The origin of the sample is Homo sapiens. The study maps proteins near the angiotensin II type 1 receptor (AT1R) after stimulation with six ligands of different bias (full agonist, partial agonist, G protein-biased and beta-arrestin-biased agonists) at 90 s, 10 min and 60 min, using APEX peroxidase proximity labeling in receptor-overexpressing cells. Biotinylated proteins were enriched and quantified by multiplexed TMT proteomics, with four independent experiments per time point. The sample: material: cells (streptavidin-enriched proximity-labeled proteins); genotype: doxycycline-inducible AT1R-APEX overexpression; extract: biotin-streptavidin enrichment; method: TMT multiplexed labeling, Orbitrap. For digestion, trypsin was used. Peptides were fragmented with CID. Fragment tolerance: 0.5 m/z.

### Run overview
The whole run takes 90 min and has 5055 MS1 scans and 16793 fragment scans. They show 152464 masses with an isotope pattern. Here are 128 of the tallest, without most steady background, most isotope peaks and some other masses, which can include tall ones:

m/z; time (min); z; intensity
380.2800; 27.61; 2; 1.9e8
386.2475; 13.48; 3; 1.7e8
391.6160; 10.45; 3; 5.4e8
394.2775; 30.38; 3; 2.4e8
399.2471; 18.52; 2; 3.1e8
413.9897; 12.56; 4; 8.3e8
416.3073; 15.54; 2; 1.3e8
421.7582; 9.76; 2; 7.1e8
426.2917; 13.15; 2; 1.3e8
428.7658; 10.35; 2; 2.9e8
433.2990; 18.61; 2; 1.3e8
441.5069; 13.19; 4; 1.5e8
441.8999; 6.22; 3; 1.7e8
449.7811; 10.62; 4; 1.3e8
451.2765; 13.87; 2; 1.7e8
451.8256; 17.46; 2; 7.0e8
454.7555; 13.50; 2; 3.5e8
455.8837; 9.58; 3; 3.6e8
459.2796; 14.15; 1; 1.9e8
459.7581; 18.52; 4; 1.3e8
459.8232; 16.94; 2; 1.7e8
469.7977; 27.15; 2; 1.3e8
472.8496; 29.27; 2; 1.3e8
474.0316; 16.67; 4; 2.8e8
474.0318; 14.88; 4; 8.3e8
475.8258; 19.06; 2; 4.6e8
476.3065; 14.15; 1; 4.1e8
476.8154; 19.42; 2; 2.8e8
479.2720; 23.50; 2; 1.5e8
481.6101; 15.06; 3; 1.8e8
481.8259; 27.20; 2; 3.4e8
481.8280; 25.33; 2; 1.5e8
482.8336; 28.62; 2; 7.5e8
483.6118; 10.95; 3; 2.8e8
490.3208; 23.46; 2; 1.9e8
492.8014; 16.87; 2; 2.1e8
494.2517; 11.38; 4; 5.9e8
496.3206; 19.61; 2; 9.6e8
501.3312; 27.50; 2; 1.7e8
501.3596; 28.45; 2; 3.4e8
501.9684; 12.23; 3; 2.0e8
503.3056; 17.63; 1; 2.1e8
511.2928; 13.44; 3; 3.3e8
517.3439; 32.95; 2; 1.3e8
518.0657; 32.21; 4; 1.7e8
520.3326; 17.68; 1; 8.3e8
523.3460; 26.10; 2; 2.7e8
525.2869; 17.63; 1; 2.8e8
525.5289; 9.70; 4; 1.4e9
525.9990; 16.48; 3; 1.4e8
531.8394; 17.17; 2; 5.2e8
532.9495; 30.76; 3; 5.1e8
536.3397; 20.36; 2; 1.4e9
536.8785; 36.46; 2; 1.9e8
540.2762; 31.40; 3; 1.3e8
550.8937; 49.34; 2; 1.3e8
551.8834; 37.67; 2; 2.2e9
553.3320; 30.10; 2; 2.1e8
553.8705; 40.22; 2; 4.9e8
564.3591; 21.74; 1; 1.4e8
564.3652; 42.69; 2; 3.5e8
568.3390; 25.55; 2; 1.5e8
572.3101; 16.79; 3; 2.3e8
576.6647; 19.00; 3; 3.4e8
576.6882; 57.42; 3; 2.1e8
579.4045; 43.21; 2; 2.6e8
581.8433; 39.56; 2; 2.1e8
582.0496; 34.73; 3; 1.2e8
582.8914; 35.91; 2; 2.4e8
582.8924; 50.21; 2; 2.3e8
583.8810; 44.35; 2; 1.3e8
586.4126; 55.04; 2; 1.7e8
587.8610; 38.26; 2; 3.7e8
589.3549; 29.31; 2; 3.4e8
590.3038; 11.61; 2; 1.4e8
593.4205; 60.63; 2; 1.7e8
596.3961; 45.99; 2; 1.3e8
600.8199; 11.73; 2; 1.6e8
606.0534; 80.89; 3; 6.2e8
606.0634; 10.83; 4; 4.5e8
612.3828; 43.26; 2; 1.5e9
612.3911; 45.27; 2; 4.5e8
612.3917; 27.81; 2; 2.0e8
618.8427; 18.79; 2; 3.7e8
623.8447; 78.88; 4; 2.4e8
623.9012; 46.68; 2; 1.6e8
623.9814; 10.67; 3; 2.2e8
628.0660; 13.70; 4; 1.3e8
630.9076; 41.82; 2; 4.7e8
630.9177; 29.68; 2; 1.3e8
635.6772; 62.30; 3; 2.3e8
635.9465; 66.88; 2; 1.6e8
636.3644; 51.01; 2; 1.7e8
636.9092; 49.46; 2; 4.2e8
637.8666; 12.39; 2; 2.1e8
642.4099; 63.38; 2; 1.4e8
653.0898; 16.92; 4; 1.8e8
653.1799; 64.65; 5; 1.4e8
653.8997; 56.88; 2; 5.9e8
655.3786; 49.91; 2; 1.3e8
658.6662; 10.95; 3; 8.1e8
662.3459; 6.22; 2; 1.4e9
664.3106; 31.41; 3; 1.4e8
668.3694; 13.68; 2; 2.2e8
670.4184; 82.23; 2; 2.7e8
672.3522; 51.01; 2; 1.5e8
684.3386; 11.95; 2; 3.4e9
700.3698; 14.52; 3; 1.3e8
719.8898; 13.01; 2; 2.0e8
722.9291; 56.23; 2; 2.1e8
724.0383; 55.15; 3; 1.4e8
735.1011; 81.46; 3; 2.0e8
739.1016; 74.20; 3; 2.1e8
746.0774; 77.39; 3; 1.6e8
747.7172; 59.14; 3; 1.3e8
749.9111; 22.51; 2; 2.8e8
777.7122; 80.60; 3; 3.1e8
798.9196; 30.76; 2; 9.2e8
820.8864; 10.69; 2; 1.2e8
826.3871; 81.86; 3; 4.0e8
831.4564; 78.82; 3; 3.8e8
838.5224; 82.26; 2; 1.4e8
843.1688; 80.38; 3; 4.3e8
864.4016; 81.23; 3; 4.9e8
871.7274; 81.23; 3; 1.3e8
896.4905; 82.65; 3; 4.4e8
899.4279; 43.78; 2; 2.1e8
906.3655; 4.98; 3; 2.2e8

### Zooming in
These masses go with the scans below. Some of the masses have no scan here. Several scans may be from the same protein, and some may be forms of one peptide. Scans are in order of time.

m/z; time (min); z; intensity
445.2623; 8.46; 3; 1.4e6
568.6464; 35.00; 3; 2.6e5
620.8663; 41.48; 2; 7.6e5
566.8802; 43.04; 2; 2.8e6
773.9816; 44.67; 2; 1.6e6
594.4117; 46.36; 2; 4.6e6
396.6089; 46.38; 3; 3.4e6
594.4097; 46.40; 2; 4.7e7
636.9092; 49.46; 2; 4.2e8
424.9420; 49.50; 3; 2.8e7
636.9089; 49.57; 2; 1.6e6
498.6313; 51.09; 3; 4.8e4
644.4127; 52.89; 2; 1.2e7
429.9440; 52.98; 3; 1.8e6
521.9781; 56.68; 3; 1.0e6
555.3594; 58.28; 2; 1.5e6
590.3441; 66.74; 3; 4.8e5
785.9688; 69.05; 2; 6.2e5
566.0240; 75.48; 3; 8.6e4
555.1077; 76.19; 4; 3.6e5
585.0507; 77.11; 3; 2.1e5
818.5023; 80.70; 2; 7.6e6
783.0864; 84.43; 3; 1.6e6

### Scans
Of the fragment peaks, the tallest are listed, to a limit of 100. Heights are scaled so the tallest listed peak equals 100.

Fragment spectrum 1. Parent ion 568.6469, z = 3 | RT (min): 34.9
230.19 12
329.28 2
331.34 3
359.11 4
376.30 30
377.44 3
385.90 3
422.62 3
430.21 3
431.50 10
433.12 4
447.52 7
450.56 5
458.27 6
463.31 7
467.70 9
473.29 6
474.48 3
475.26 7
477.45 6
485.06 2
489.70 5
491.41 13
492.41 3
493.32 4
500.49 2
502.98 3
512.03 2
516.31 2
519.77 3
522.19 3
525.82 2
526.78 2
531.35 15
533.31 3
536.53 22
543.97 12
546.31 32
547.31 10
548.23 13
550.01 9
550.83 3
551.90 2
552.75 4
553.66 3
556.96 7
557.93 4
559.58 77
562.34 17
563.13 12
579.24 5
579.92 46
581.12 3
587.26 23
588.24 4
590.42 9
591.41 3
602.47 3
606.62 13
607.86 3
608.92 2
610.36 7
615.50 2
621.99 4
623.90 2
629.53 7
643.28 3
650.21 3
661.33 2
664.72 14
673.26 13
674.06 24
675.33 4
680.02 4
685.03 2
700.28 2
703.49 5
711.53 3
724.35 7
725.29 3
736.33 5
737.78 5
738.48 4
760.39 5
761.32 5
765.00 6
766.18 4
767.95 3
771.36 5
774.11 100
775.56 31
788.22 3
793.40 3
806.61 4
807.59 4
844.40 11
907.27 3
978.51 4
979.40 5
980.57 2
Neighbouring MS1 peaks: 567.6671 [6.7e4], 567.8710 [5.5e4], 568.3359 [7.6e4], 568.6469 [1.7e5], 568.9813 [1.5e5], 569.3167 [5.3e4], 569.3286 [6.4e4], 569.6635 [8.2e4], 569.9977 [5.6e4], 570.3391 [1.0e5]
Likeliest peptide: [TMT6plex]-EVEIAYSDVAK[TMT6plex] with a sodium ion in place of a proton (+21.982 Da) (unlocalised)
Reliability: 0.90
Close rivals: none
From: Chloride intracellular channel protein 4 (CLIC4, Q9Y696)
Assignments: y1 376.30, y1 isotope 377.44, b6++ or y6++ 467.70, y3 546.31, y3 isotope 547.31, y8++ 559.58, b8++ 579.92, b3 587.26, b3 isotope 588.24, y10++ 673.26, b4 700.28, b5 771.36

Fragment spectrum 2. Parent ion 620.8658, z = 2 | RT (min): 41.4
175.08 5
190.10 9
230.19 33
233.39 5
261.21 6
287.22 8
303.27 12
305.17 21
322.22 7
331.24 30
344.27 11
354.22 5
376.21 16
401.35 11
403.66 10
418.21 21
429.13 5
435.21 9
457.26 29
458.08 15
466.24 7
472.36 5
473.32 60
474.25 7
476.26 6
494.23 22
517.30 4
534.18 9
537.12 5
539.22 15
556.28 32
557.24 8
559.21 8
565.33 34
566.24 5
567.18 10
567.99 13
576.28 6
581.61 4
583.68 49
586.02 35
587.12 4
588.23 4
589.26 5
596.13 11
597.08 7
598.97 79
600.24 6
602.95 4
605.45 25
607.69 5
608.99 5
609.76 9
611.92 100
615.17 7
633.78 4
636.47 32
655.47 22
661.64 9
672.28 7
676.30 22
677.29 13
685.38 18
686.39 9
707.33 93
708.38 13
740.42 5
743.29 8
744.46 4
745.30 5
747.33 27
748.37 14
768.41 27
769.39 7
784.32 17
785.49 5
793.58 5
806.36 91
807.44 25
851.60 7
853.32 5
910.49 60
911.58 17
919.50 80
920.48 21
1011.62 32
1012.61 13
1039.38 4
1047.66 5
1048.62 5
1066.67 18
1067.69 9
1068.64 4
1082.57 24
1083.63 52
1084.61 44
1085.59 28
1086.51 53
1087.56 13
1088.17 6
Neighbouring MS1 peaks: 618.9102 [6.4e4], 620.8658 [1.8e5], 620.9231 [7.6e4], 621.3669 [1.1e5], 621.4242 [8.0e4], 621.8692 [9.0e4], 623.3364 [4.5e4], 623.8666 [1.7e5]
Likeliest peptide: [TMT6plex]-TYAAAVLFR
Reliability: 0.99
Close rivals: none
From: Junction plakoglobin (JUP, P14923) (or a close relative)
Assignments: y1 175.08, a1 or y5++ 303.27, y2-NH3 305.17, y2 322.22, b1 331.24, y3-NH3 418.21, y3 435.21, a2 466.24, b2-H2O 476.26, b2 494.23, y4-NH3 517.30, y4 534.18, b3 565.33, b3 isotope 566.24, y5-NH3 588.23, y5 605.45, parent-H2O++ 611.92, b4 636.47, y6 676.30, y6 isotope 677.29, b5 707.33, b5 isotope 708.38, y7 747.33, y7 isotope 748.37, b6 806.36, b6 isotope 807.44, y8 910.49, y8 isotope 911.58, b7 919.50, b7 isotope 920.48, b8-H2O 1048.62, b8 1066.67, b8 isotope 1067.69

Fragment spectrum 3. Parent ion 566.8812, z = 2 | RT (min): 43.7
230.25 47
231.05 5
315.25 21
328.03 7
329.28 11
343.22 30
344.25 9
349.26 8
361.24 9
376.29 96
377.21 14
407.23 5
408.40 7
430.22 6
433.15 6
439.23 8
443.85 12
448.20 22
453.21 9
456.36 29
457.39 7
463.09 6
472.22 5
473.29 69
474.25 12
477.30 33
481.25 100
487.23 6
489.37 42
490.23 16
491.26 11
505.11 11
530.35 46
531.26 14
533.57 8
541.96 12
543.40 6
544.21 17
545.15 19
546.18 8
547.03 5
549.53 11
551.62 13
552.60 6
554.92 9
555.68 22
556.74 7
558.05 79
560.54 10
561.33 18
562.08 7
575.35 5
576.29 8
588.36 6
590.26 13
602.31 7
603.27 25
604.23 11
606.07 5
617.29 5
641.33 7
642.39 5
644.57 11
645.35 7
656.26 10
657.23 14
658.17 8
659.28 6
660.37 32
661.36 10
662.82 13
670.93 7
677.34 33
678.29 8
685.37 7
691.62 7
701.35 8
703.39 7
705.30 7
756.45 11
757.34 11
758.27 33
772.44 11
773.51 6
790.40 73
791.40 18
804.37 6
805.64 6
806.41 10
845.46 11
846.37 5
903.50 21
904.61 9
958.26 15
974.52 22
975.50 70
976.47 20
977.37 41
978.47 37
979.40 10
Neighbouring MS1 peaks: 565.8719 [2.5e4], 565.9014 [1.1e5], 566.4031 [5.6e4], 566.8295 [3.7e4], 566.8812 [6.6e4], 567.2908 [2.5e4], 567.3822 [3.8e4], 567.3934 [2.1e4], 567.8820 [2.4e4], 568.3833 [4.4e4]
Likeliest peptide: no peptide assigned

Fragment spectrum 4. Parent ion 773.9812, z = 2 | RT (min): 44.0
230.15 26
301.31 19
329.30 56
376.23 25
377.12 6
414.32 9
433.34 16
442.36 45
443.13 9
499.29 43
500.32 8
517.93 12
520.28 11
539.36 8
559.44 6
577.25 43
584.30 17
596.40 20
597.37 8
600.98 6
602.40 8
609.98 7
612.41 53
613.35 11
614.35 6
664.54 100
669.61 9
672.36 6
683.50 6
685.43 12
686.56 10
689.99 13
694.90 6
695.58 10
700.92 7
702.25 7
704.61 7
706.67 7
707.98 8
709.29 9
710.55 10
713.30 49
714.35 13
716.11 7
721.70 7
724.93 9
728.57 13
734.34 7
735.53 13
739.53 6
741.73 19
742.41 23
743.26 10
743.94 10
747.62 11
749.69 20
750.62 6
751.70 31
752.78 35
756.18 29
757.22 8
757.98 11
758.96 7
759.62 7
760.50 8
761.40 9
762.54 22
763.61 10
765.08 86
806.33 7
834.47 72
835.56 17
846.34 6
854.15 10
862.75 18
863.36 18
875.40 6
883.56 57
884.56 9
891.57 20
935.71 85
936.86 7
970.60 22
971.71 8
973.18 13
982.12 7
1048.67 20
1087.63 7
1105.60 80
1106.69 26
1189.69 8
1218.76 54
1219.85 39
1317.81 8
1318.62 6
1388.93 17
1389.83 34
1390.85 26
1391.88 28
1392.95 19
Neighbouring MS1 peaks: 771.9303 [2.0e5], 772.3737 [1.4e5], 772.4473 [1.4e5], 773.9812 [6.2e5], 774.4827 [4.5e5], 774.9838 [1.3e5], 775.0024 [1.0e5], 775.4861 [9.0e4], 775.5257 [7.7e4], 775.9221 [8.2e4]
Likeliest peptide: [TMT6plex]-VIGLTGISGSGK[TMT6plex]
Reliability: 0.99
Close rivals: none
From: Bifunctional coenzyme A synthase (COASY, Q13057)
Assignments: a1 301.31, b1 329.30, y1 376.23, y1 isotope 377.12, a2 414.32, y2 433.34, b2 442.36, b3 499.29, b3 isotope 500.32, y3 520.28, y4-H2O 559.44, y4 577.25, y11-H2O++ 600.98, y11++ 609.98, b4 612.41, b4 isotope 613.35, y5 664.54, a5 685.43, b5 713.30, b5 isotope 714.35, y6-NH3 760.50, parent-H2O++ 765.08, y7 834.47, y7 isotope 835.56, b7 883.56, b7 isotope 884.56, y8 935.71, y8 isotope 936.86, b8 970.60, b8 isotope 971.71, y9 1048.67, y10-H2O 1087.63, y10 1105.60, y10 isotope 1106.69, y11 1218.76, y11 isotope 1219.85

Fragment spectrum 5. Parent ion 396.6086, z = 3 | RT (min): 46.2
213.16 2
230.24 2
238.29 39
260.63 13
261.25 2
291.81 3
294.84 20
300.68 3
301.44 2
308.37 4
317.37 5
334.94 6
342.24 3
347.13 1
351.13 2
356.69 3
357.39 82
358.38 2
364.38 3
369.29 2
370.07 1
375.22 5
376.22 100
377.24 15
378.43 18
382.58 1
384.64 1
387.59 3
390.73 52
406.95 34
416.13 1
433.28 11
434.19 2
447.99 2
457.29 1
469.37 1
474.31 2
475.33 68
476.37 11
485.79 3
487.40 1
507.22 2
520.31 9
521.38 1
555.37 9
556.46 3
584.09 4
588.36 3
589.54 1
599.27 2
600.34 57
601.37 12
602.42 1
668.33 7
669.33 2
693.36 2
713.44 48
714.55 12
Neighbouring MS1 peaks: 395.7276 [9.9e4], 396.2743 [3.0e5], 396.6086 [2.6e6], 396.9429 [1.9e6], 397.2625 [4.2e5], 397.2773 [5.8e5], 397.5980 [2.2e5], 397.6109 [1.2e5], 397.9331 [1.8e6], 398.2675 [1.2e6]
Likeliest peptide: [TMT6plex]-VASLLVK[TMT6plex]
Reliability: 0.90
Close rivals: none
From: Hypoxanthine-guanine phosphoribosyltransferase (HPRT1, P00492) (or a close relative)
Assignments: y2++ 238.29, y3++ 294.84, b4++ 300.68, b5++ 357.39, y1 376.22, y1 isotope 377.24, parent-H2O+++ 390.73, b6++ 406.95, y2 475.33, y2 isotope 476.37, y3 588.36, y3 isotope 589.54, b4 600.34, b4 isotope 601.37, b5 713.44, b5 isotope 714.55

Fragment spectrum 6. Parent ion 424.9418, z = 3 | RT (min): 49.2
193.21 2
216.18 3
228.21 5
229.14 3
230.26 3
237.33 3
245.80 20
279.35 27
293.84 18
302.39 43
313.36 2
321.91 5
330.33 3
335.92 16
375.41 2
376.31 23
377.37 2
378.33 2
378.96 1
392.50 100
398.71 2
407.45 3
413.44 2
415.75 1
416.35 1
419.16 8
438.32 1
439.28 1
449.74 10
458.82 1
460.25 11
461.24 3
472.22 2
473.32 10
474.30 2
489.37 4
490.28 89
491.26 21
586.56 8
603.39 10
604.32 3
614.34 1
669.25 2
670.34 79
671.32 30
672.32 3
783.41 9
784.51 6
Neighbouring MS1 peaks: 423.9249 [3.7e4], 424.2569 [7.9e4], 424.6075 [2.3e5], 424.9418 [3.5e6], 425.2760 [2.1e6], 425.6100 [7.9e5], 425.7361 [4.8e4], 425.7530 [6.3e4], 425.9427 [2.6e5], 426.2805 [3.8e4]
Likeliest peptide: [TMT6plex]-MVPLLNK[TMT6plex]
Reliability: 0.95
Close rivals: none
From: Junction plakoglobin (JUP, P14923)
Assignments: y2++ 245.80, b3++ 279.35, y3++ 302.39, b4++ 335.92, y1 376.31, y1 isotope 377.37, b5++ 392.50, y5++ 407.45, b6++ 449.74, b2 460.25, b2 isotope 461.24, y2-NH3 473.32, y2-NH3 isotope 474.30, y2 490.28, y2 isotope 491.26, y3 603.39, y3 isotope 604.32, b4 670.34, b4 isotope 671.32, b5 783.41, b5 isotope 784.51

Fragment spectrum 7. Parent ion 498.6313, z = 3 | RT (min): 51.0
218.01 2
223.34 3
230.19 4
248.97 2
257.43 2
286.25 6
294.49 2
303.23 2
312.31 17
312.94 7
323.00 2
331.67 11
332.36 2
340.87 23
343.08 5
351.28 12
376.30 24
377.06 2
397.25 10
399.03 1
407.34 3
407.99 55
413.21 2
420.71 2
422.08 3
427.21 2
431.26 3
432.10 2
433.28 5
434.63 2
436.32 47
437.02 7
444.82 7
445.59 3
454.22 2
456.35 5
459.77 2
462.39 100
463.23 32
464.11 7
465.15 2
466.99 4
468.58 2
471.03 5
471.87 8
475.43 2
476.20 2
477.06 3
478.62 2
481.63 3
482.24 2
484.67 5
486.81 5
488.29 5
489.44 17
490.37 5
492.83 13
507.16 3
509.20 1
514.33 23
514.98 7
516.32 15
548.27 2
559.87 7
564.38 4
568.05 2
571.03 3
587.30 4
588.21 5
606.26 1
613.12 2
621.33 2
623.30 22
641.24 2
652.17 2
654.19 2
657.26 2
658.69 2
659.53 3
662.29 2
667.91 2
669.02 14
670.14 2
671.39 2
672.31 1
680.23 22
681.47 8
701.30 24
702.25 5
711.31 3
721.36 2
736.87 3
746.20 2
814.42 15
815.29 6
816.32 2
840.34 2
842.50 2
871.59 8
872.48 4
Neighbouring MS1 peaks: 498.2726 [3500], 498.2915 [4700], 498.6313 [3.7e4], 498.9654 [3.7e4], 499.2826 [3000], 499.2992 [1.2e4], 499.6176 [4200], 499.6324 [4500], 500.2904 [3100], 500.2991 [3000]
Likeliest peptide: [TMT6plex]-SLSALLGC[Carbamidomethyl]SK[TMT6plex]
Reliability: 0.99
Close rivals: none
From: Probable E3 ubiquitin-protein ligase HERC1 (HERC1, Q15751)
Assignments: y3++ 312.31, y4++ 340.87, b5++ 351.28, y1 376.30, y5++ 397.25, b6++ 407.99, b7++ 436.32, y7++ 489.44, parent-H2O+++ 492.83, b8++ 516.32, b4 588.21, y3 623.30, y4 680.23, b5 701.30, b5 isotope 702.25, b6 814.42, b6 isotope 815.29, b7 871.59, b7 isotope 872.48

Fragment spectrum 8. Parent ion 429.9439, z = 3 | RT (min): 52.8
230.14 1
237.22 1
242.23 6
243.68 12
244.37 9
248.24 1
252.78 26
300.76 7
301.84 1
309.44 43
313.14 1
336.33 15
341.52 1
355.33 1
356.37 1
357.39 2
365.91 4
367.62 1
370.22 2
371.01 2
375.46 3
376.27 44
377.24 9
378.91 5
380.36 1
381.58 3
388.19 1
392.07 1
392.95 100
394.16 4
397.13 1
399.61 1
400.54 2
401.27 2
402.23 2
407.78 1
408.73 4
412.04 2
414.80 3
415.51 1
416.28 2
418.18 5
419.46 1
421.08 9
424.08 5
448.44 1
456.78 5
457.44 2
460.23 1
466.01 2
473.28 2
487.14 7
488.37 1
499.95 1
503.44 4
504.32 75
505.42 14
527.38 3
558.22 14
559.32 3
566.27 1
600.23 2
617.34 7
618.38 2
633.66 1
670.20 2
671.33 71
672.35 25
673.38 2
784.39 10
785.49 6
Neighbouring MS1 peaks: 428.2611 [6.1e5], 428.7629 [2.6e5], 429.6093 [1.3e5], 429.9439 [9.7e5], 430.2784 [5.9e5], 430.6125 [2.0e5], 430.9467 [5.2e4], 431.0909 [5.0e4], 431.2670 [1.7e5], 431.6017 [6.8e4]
Likeliest peptide: [TMT6plex]-AWALLQK[TMT6plex]
Reliability: 0.99
Close rivals: none
From: Bifunctional coenzyme A synthase (COASY, Q13057)
Assignments: y2++ 252.78, y3++ 309.44, b4++ 336.33, y4++ 365.91, y1 376.27, y1 isotope 377.24, b5++ 392.95, y5++ 401.27, b6++ 456.78, y2 504.32, y2 isotope 505.42, b3 558.22, b3 isotope 559.32, y3 617.34, y3 isotope 618.38, b4 671.33, b4 isotope 672.35, b5 784.39, b5 isotope 785.49

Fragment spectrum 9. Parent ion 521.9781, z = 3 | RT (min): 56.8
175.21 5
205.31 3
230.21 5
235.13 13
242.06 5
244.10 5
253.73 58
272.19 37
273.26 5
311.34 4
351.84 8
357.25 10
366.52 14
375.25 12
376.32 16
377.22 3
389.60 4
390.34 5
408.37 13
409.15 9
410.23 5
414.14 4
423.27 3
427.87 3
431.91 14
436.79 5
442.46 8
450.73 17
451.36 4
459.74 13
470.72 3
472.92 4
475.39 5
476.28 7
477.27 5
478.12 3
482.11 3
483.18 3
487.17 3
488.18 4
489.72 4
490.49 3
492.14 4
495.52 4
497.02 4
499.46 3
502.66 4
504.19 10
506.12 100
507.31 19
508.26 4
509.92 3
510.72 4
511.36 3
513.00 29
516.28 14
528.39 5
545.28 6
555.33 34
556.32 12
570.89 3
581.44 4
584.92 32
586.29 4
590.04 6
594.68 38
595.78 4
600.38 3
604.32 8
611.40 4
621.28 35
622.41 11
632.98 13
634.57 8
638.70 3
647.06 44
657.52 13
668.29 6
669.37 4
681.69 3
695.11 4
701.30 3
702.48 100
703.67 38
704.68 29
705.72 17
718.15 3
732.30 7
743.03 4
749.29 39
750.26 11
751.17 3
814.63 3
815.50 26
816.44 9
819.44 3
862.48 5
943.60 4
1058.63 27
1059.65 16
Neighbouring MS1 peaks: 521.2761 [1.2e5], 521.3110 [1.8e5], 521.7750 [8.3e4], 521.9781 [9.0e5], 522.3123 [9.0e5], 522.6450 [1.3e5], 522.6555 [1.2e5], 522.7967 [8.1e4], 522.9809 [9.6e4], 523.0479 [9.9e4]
Likeliest peptide: [TMT6plex]-VLLFLQDPHPR
Reliability: 0.99
Close rivals: none
From: Importin-5 (IPO5, O00410) (or a close relative)
Assignments: y4++ 253.73, y2 272.19, y6++ 375.25, b5++ 408.37, y3 409.15, y7++ 431.91, y4-H2O 488.18, y4 506.12, y4 isotope 507.31, parent-H2O+++ 516.28, b3 555.33, b3 isotope 556.32, y5 621.28, y5 isotope 622.41, b9++ 647.06, b4 702.48, b4 isotope 703.67, y6 749.29, y6 isotope 750.26, b5 815.50, b5 isotope 816.44, y7 862.48, b6 943.60, b7 1058.63, b7 isotope 1059.65

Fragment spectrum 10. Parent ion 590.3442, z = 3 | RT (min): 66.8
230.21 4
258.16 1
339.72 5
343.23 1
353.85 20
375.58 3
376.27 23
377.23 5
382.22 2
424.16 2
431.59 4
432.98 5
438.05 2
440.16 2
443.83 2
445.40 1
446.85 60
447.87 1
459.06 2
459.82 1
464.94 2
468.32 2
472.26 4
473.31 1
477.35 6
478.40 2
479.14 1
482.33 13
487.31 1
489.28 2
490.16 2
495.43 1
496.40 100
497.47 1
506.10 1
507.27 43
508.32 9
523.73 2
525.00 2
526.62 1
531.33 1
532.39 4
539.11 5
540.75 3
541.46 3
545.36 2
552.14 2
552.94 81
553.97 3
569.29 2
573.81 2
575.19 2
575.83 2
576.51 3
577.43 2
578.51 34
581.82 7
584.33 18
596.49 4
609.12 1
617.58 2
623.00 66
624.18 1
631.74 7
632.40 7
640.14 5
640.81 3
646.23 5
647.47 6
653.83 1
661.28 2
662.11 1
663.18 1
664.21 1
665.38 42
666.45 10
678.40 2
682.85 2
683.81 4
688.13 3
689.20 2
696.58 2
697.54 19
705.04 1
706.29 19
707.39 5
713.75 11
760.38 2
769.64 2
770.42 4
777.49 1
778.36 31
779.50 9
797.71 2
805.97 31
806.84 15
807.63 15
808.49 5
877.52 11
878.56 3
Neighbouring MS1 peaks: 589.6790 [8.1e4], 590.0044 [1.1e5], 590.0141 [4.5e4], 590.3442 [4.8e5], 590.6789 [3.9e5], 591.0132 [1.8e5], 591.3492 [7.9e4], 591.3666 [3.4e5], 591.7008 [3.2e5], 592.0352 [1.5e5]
Likeliest peptide: [TMT6plex]-ELPHWVLSAMK[TMT6plex]
Reliability: 0.98
Close rivals: none
From: DEP domain-containing protein 1B (DEPDC1B, Q8WUY9)
Assignments: b4++ 353.85, y1 376.27, y1 isotope 377.23, b5++ 446.85, b2 472.26, b2 isotope 473.31, y2-H2O 489.28, b6++ 496.40, y2 507.27, y2 isotope 508.32, y7++ 532.39, b7++ 552.94, b3 569.29, y3 578.51, parent-H2O+++ 584.33, b8++ 596.49, b9-H2O++ 623.00, y4 665.38, y4 isotope 666.45, b10++ 697.54, b4 or y10++ 706.29, y5 778.36, y5 isotope 779.50, y6 877.52, y6 isotope 878.56

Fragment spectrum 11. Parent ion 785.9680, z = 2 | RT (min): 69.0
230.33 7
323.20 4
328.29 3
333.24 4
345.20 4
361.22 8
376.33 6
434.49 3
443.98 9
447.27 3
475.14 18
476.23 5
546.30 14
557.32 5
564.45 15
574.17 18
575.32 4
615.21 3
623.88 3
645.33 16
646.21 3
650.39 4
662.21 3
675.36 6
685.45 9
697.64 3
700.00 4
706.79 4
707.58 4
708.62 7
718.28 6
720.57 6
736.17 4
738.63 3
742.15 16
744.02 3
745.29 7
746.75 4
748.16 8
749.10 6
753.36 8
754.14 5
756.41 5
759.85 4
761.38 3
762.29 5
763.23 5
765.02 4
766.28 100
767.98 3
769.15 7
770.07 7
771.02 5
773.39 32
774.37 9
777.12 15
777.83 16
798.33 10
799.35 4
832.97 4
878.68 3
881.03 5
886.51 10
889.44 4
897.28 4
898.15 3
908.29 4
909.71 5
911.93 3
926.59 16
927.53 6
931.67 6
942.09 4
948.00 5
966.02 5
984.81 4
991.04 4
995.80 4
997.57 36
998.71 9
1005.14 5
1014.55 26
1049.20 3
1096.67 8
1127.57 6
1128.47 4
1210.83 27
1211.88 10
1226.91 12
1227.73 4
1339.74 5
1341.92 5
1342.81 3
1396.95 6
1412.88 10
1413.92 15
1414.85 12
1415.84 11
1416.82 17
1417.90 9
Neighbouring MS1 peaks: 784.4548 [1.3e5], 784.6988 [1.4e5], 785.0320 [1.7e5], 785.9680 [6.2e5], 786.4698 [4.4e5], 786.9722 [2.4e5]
Likeliest peptide: [TMT6plex]-MNVAQLQLVLGR
Reliability: 0.99
Close rivals: none
From: G-protein-signaling modulator 1 (GPSM1, Q86YR5)
Assignments: a1 333.24, y3 345.20, b1 361.22, a2 447.27, b2 475.14, b2 isotope 476.23, a3 546.30, b3 574.17, b3 isotope 575.32, b4 645.33, b4 isotope 646.21, y6 685.45, b5-NH3 756.41, b5 773.39, b5 isotope 774.37, parent-H2O++ 777.12, parent-NH3++ 777.83, y7 798.33, y7 isotope 799.35, b6 886.51, y8 926.59, y8 isotope 927.53, y9 997.57, y9 isotope 998.71, b7 1014.55, y10 1096.67, b8 1127.57, b8 isotope 1128.47, y11 1210.83, y11 isotope 1211.88, b9 1226.91, b9 isotope 1227.73, b10 1339.74, b11 1396.95

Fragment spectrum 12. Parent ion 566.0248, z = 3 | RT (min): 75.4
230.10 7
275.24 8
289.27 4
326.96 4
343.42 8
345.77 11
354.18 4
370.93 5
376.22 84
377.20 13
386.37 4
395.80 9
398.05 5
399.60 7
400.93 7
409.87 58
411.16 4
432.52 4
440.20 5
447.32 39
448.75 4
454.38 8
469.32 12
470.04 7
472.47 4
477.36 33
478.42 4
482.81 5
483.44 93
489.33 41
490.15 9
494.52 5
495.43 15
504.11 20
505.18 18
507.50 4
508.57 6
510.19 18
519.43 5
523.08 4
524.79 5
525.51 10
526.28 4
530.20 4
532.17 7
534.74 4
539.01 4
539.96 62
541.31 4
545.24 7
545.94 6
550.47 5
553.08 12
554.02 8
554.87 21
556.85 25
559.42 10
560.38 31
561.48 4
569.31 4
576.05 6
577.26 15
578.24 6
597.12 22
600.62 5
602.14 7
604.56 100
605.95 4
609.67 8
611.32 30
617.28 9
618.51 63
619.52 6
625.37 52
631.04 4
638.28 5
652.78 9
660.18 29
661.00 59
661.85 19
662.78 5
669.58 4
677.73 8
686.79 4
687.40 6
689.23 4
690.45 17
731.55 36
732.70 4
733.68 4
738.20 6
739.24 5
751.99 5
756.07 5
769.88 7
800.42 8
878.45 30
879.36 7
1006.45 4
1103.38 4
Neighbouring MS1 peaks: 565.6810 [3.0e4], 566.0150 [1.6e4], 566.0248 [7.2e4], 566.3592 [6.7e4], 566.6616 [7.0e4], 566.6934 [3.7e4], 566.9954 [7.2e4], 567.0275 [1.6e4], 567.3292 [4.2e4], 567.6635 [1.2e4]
Likeliest peptide: [TMT6plex]-LPHLQFLELK[TMT6plex]
Reliability: 0.99
Close rivals: none
From: Leucine-rich repeats and immunoglobulin-like domains protein 2 (LRIG2, O94898)
Assignments: b4++ 345.77, y1 376.22, y1 isotope 377.20, b5++ 409.87, b6++ 483.44, y2 489.33, y2 isotope 490.15, y6++ 504.11, b7++ 539.96, b3-H2O 559.42, b3 577.26, b3 isotope 578.24, b8++ 604.56, y3 618.51, y3 isotope 619.52, b9++ 661.00, y9++ 677.73, b4 690.45, y4 731.55, y4 isotope 732.70, y5 878.45, y5 isotope 879.36, y6 1006.45

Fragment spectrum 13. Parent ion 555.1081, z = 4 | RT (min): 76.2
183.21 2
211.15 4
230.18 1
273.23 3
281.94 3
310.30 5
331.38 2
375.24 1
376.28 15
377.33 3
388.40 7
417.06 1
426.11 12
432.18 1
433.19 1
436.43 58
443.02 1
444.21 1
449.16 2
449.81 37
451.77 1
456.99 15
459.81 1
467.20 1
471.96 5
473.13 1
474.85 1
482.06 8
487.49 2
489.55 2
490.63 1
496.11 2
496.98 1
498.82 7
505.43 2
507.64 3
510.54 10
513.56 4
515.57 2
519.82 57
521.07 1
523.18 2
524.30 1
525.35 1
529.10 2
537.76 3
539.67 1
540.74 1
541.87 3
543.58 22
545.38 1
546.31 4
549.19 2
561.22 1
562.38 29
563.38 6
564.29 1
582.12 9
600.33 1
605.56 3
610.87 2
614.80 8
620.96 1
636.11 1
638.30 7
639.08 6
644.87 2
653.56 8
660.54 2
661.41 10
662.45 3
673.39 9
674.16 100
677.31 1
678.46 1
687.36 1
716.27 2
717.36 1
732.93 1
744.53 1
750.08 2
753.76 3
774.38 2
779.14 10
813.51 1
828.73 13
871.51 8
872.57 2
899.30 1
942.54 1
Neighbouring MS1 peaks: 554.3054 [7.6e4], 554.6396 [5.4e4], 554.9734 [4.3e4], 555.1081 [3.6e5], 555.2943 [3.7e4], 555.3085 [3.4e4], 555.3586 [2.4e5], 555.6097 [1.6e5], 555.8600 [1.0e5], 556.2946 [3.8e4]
Likeliest peptide: [TMT6plex]-K[TMT6plex]PLDLHLAPLVWK[TMT6plex]
Reliability: 0.99
Close rivals: none
From: Probable E3 ubiquitin-protein ligase HERC1 (HERC1, Q15751)
Assignments: y3++ 331.38, y1 376.28, y1 isotope 377.33, b7+++ 426.11, y5++ or y9+++ 436.43, b8+++ 449.81, b4++ 456.99, y6++ 471.96, b10+++ 519.82, y2 562.38, y2 isotope 563.38, b6++ 582.12, b12+++ 614.80, y9++ 653.56, y3 661.41, y3 isotope 662.45, b8++ 674.16, b10++ 779.14, b11++ 828.73, y5 871.51, y5 isotope 872.57

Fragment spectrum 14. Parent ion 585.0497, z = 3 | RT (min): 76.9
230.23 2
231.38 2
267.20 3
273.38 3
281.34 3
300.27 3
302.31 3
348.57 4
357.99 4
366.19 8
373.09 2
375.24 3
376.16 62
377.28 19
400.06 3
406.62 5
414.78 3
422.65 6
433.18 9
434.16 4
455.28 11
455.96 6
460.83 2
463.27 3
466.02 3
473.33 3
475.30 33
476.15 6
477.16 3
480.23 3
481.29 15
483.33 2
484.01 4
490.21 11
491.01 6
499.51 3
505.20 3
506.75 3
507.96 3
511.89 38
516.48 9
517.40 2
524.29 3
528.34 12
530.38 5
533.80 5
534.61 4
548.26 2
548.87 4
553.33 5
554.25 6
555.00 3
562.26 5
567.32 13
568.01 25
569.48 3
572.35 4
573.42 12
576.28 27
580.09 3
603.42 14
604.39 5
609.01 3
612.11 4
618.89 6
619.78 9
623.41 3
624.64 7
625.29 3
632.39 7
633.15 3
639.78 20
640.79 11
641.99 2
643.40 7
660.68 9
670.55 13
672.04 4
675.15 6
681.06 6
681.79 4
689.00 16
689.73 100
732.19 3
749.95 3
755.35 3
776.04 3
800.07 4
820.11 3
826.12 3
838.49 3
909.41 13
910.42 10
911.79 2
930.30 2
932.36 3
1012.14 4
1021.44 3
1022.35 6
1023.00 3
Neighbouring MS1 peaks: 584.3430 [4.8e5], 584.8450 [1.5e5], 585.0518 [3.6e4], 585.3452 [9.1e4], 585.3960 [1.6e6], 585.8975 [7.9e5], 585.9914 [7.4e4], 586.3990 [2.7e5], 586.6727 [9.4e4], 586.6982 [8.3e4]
Likeliest peptide: [TMT6plex]-IITIPAALQQVK[TMT6plex]
Reliability: 0.99
Close rivals: none
From: DNA polymerase epsilon catalytic subunit A (POLE, Q07864)
Assignments: y1 376.16, y1 isotope 377.28, b7++ 455.28, y2 475.30, y2 isotope 476.15, b8++ 511.89, b9++ 576.28, y3 603.42, y3 isotope 604.39, b10++ 639.78, b4 670.55, b11++ 689.73, b6 838.49, b7 909.41

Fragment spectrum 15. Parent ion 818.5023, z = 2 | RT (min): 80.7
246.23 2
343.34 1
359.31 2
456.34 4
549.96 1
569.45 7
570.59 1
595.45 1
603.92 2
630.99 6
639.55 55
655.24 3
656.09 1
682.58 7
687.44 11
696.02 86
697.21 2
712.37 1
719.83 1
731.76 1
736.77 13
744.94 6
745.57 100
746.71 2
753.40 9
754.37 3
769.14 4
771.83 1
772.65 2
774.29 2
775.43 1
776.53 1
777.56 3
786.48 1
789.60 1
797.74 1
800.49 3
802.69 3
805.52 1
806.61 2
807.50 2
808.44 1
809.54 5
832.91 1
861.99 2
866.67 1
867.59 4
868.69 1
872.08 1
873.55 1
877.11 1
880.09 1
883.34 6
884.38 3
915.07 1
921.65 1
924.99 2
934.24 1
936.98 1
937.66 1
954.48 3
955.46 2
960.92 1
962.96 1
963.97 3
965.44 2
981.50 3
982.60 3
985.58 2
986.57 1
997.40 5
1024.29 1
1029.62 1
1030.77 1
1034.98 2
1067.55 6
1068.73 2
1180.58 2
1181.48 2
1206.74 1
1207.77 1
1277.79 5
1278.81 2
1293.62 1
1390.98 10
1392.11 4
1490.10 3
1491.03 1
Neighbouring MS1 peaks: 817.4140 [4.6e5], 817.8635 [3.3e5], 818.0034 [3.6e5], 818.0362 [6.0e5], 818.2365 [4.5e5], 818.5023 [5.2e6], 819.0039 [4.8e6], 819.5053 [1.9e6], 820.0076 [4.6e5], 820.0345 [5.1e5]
Likeliest peptide: [TMT6plex]-LIILANGGPQALVQ
Reliability: 0.99
Close rivals: none
From: Junction plakoglobin (JUP, P14923)
Assignments: y3 359.31, b2 456.34, b3 569.45, b3 isotope 570.59, y6 655.24, y6 isotope 656.09, b4 682.58, b5 753.40, b5 isotope 754.37, parent-H2O++ 809.54, b6 867.59, b6 isotope 868.69, y9 883.34, y9 isotope 884.38, y10 954.48, y10 isotope 955.46, b8 981.50, y11 1067.55, y11 isotope 1068.73, y12 1180.58, y12 isotope 1181.48, b11 1277.79, b11 isotope 1278.81, b12 1390.98, b12 isotope 1392.11, b13 1490.10, b13 isotope 1491.03

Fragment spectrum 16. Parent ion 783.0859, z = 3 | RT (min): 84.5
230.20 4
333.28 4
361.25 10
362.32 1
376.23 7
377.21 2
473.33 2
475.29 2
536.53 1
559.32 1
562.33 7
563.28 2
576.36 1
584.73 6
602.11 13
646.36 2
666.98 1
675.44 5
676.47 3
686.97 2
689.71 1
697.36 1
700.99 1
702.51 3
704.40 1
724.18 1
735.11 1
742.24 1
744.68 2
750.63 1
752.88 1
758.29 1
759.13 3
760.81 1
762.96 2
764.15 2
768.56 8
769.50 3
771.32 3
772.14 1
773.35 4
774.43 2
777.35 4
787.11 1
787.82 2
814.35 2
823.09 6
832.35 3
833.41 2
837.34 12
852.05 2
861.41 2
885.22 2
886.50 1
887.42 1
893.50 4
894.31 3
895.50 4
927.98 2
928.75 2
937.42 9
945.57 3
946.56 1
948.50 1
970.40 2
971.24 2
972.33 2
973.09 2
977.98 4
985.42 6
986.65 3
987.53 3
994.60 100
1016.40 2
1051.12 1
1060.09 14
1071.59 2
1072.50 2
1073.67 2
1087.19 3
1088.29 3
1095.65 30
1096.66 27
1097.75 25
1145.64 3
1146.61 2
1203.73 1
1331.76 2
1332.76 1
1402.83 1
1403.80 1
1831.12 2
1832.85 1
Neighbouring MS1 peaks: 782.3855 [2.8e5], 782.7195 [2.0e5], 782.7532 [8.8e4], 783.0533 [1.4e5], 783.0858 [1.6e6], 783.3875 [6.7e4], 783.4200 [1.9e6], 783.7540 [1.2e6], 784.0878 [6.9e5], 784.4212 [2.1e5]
Likeliest peptide: none found

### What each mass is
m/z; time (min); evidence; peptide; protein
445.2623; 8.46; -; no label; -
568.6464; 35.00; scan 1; [TMT6plex]-EVEIAYSDVAK[TMT6plex] with a sodium ion in place of a proton (+21.982 Da) (unlocalised); CLIC4
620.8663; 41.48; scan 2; [TMT6plex]-TYAAAVLFR; JUP (or a close relative)
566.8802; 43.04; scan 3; no label; -
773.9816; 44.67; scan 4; [TMT6plex]-VIGLTGISGSGK[TMT6plex]; COASY
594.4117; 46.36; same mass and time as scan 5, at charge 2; [TMT6plex]-VASLLVK[TMT6plex]; HPRT1 (or a close relative)
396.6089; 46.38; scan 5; [TMT6plex]-VASLLVK[TMT6plex]; HPRT1 (or a close relative)
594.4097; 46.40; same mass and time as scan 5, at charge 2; [TMT6plex]-VASLLVK[TMT6plex]; HPRT1 (or a close relative)
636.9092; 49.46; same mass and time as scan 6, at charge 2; [TMT6plex]-MVPLLNK[TMT6plex]; JUP
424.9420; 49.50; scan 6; [TMT6plex]-MVPLLNK[TMT6plex]; JUP
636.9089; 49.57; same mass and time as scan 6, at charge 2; [TMT6plex]-MVPLLNK[TMT6plex]; JUP
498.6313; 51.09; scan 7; [TMT6plex]-SLSALLGC[Carbamidomethyl]SK[TMT6plex]; HERC1
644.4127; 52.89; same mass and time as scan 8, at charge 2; [TMT6plex]-AWALLQK[TMT6plex]; COASY
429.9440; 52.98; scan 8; [TMT6plex]-AWALLQK[TMT6plex]; COASY
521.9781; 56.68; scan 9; [TMT6plex]-VLLFLQDPHPR; IPO5 (or a close relative)
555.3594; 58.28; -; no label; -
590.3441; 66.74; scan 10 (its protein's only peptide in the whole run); [TMT6plex]-ELPHWVLSAMK[TMT6plex]; DEPDC1B (rests on one peptide)
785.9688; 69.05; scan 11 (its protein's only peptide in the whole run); [TMT6plex]-MNVAQLQLVLGR; GPSM1 (rests on one peptide)
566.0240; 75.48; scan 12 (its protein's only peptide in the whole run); [TMT6plex]-LPHLQFLELK[TMT6plex]; LRIG2 (rests on one peptide)
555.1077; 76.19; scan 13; [TMT6plex]-K[TMT6plex]PLDLHLAPLVWK[TMT6plex]; HERC1
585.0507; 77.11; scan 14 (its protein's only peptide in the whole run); [TMT6plex]-IITIPAALQQVK[TMT6plex]; POLE (rests on one peptide)
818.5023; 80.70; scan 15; [TMT6plex]-LIILANGGPQALVQ; JUP
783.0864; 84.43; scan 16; no label; -

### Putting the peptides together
- Scans 2, 6 and 15: 3 peptides of Junction plakoglobin (JUP, P14923). These scans cover residues 273-279, 304-317 and 643-651 of its 745 residues. 1 of the peptides could also come from a close relative.
- Scans 4 and 8: 2 peptides of Bifunctional coenzyme A synthase (COASY, Q13057). These scans cover residues 360-371 and 548-554 of its 564 residues.
- Scans 7 and 13: 2 peptides of Probable E3 ubiquitin-protein ligase HERC1 (HERC1, Q15751). These scans cover residues 2518-2527 and 4594-4606 of its 4861 residues.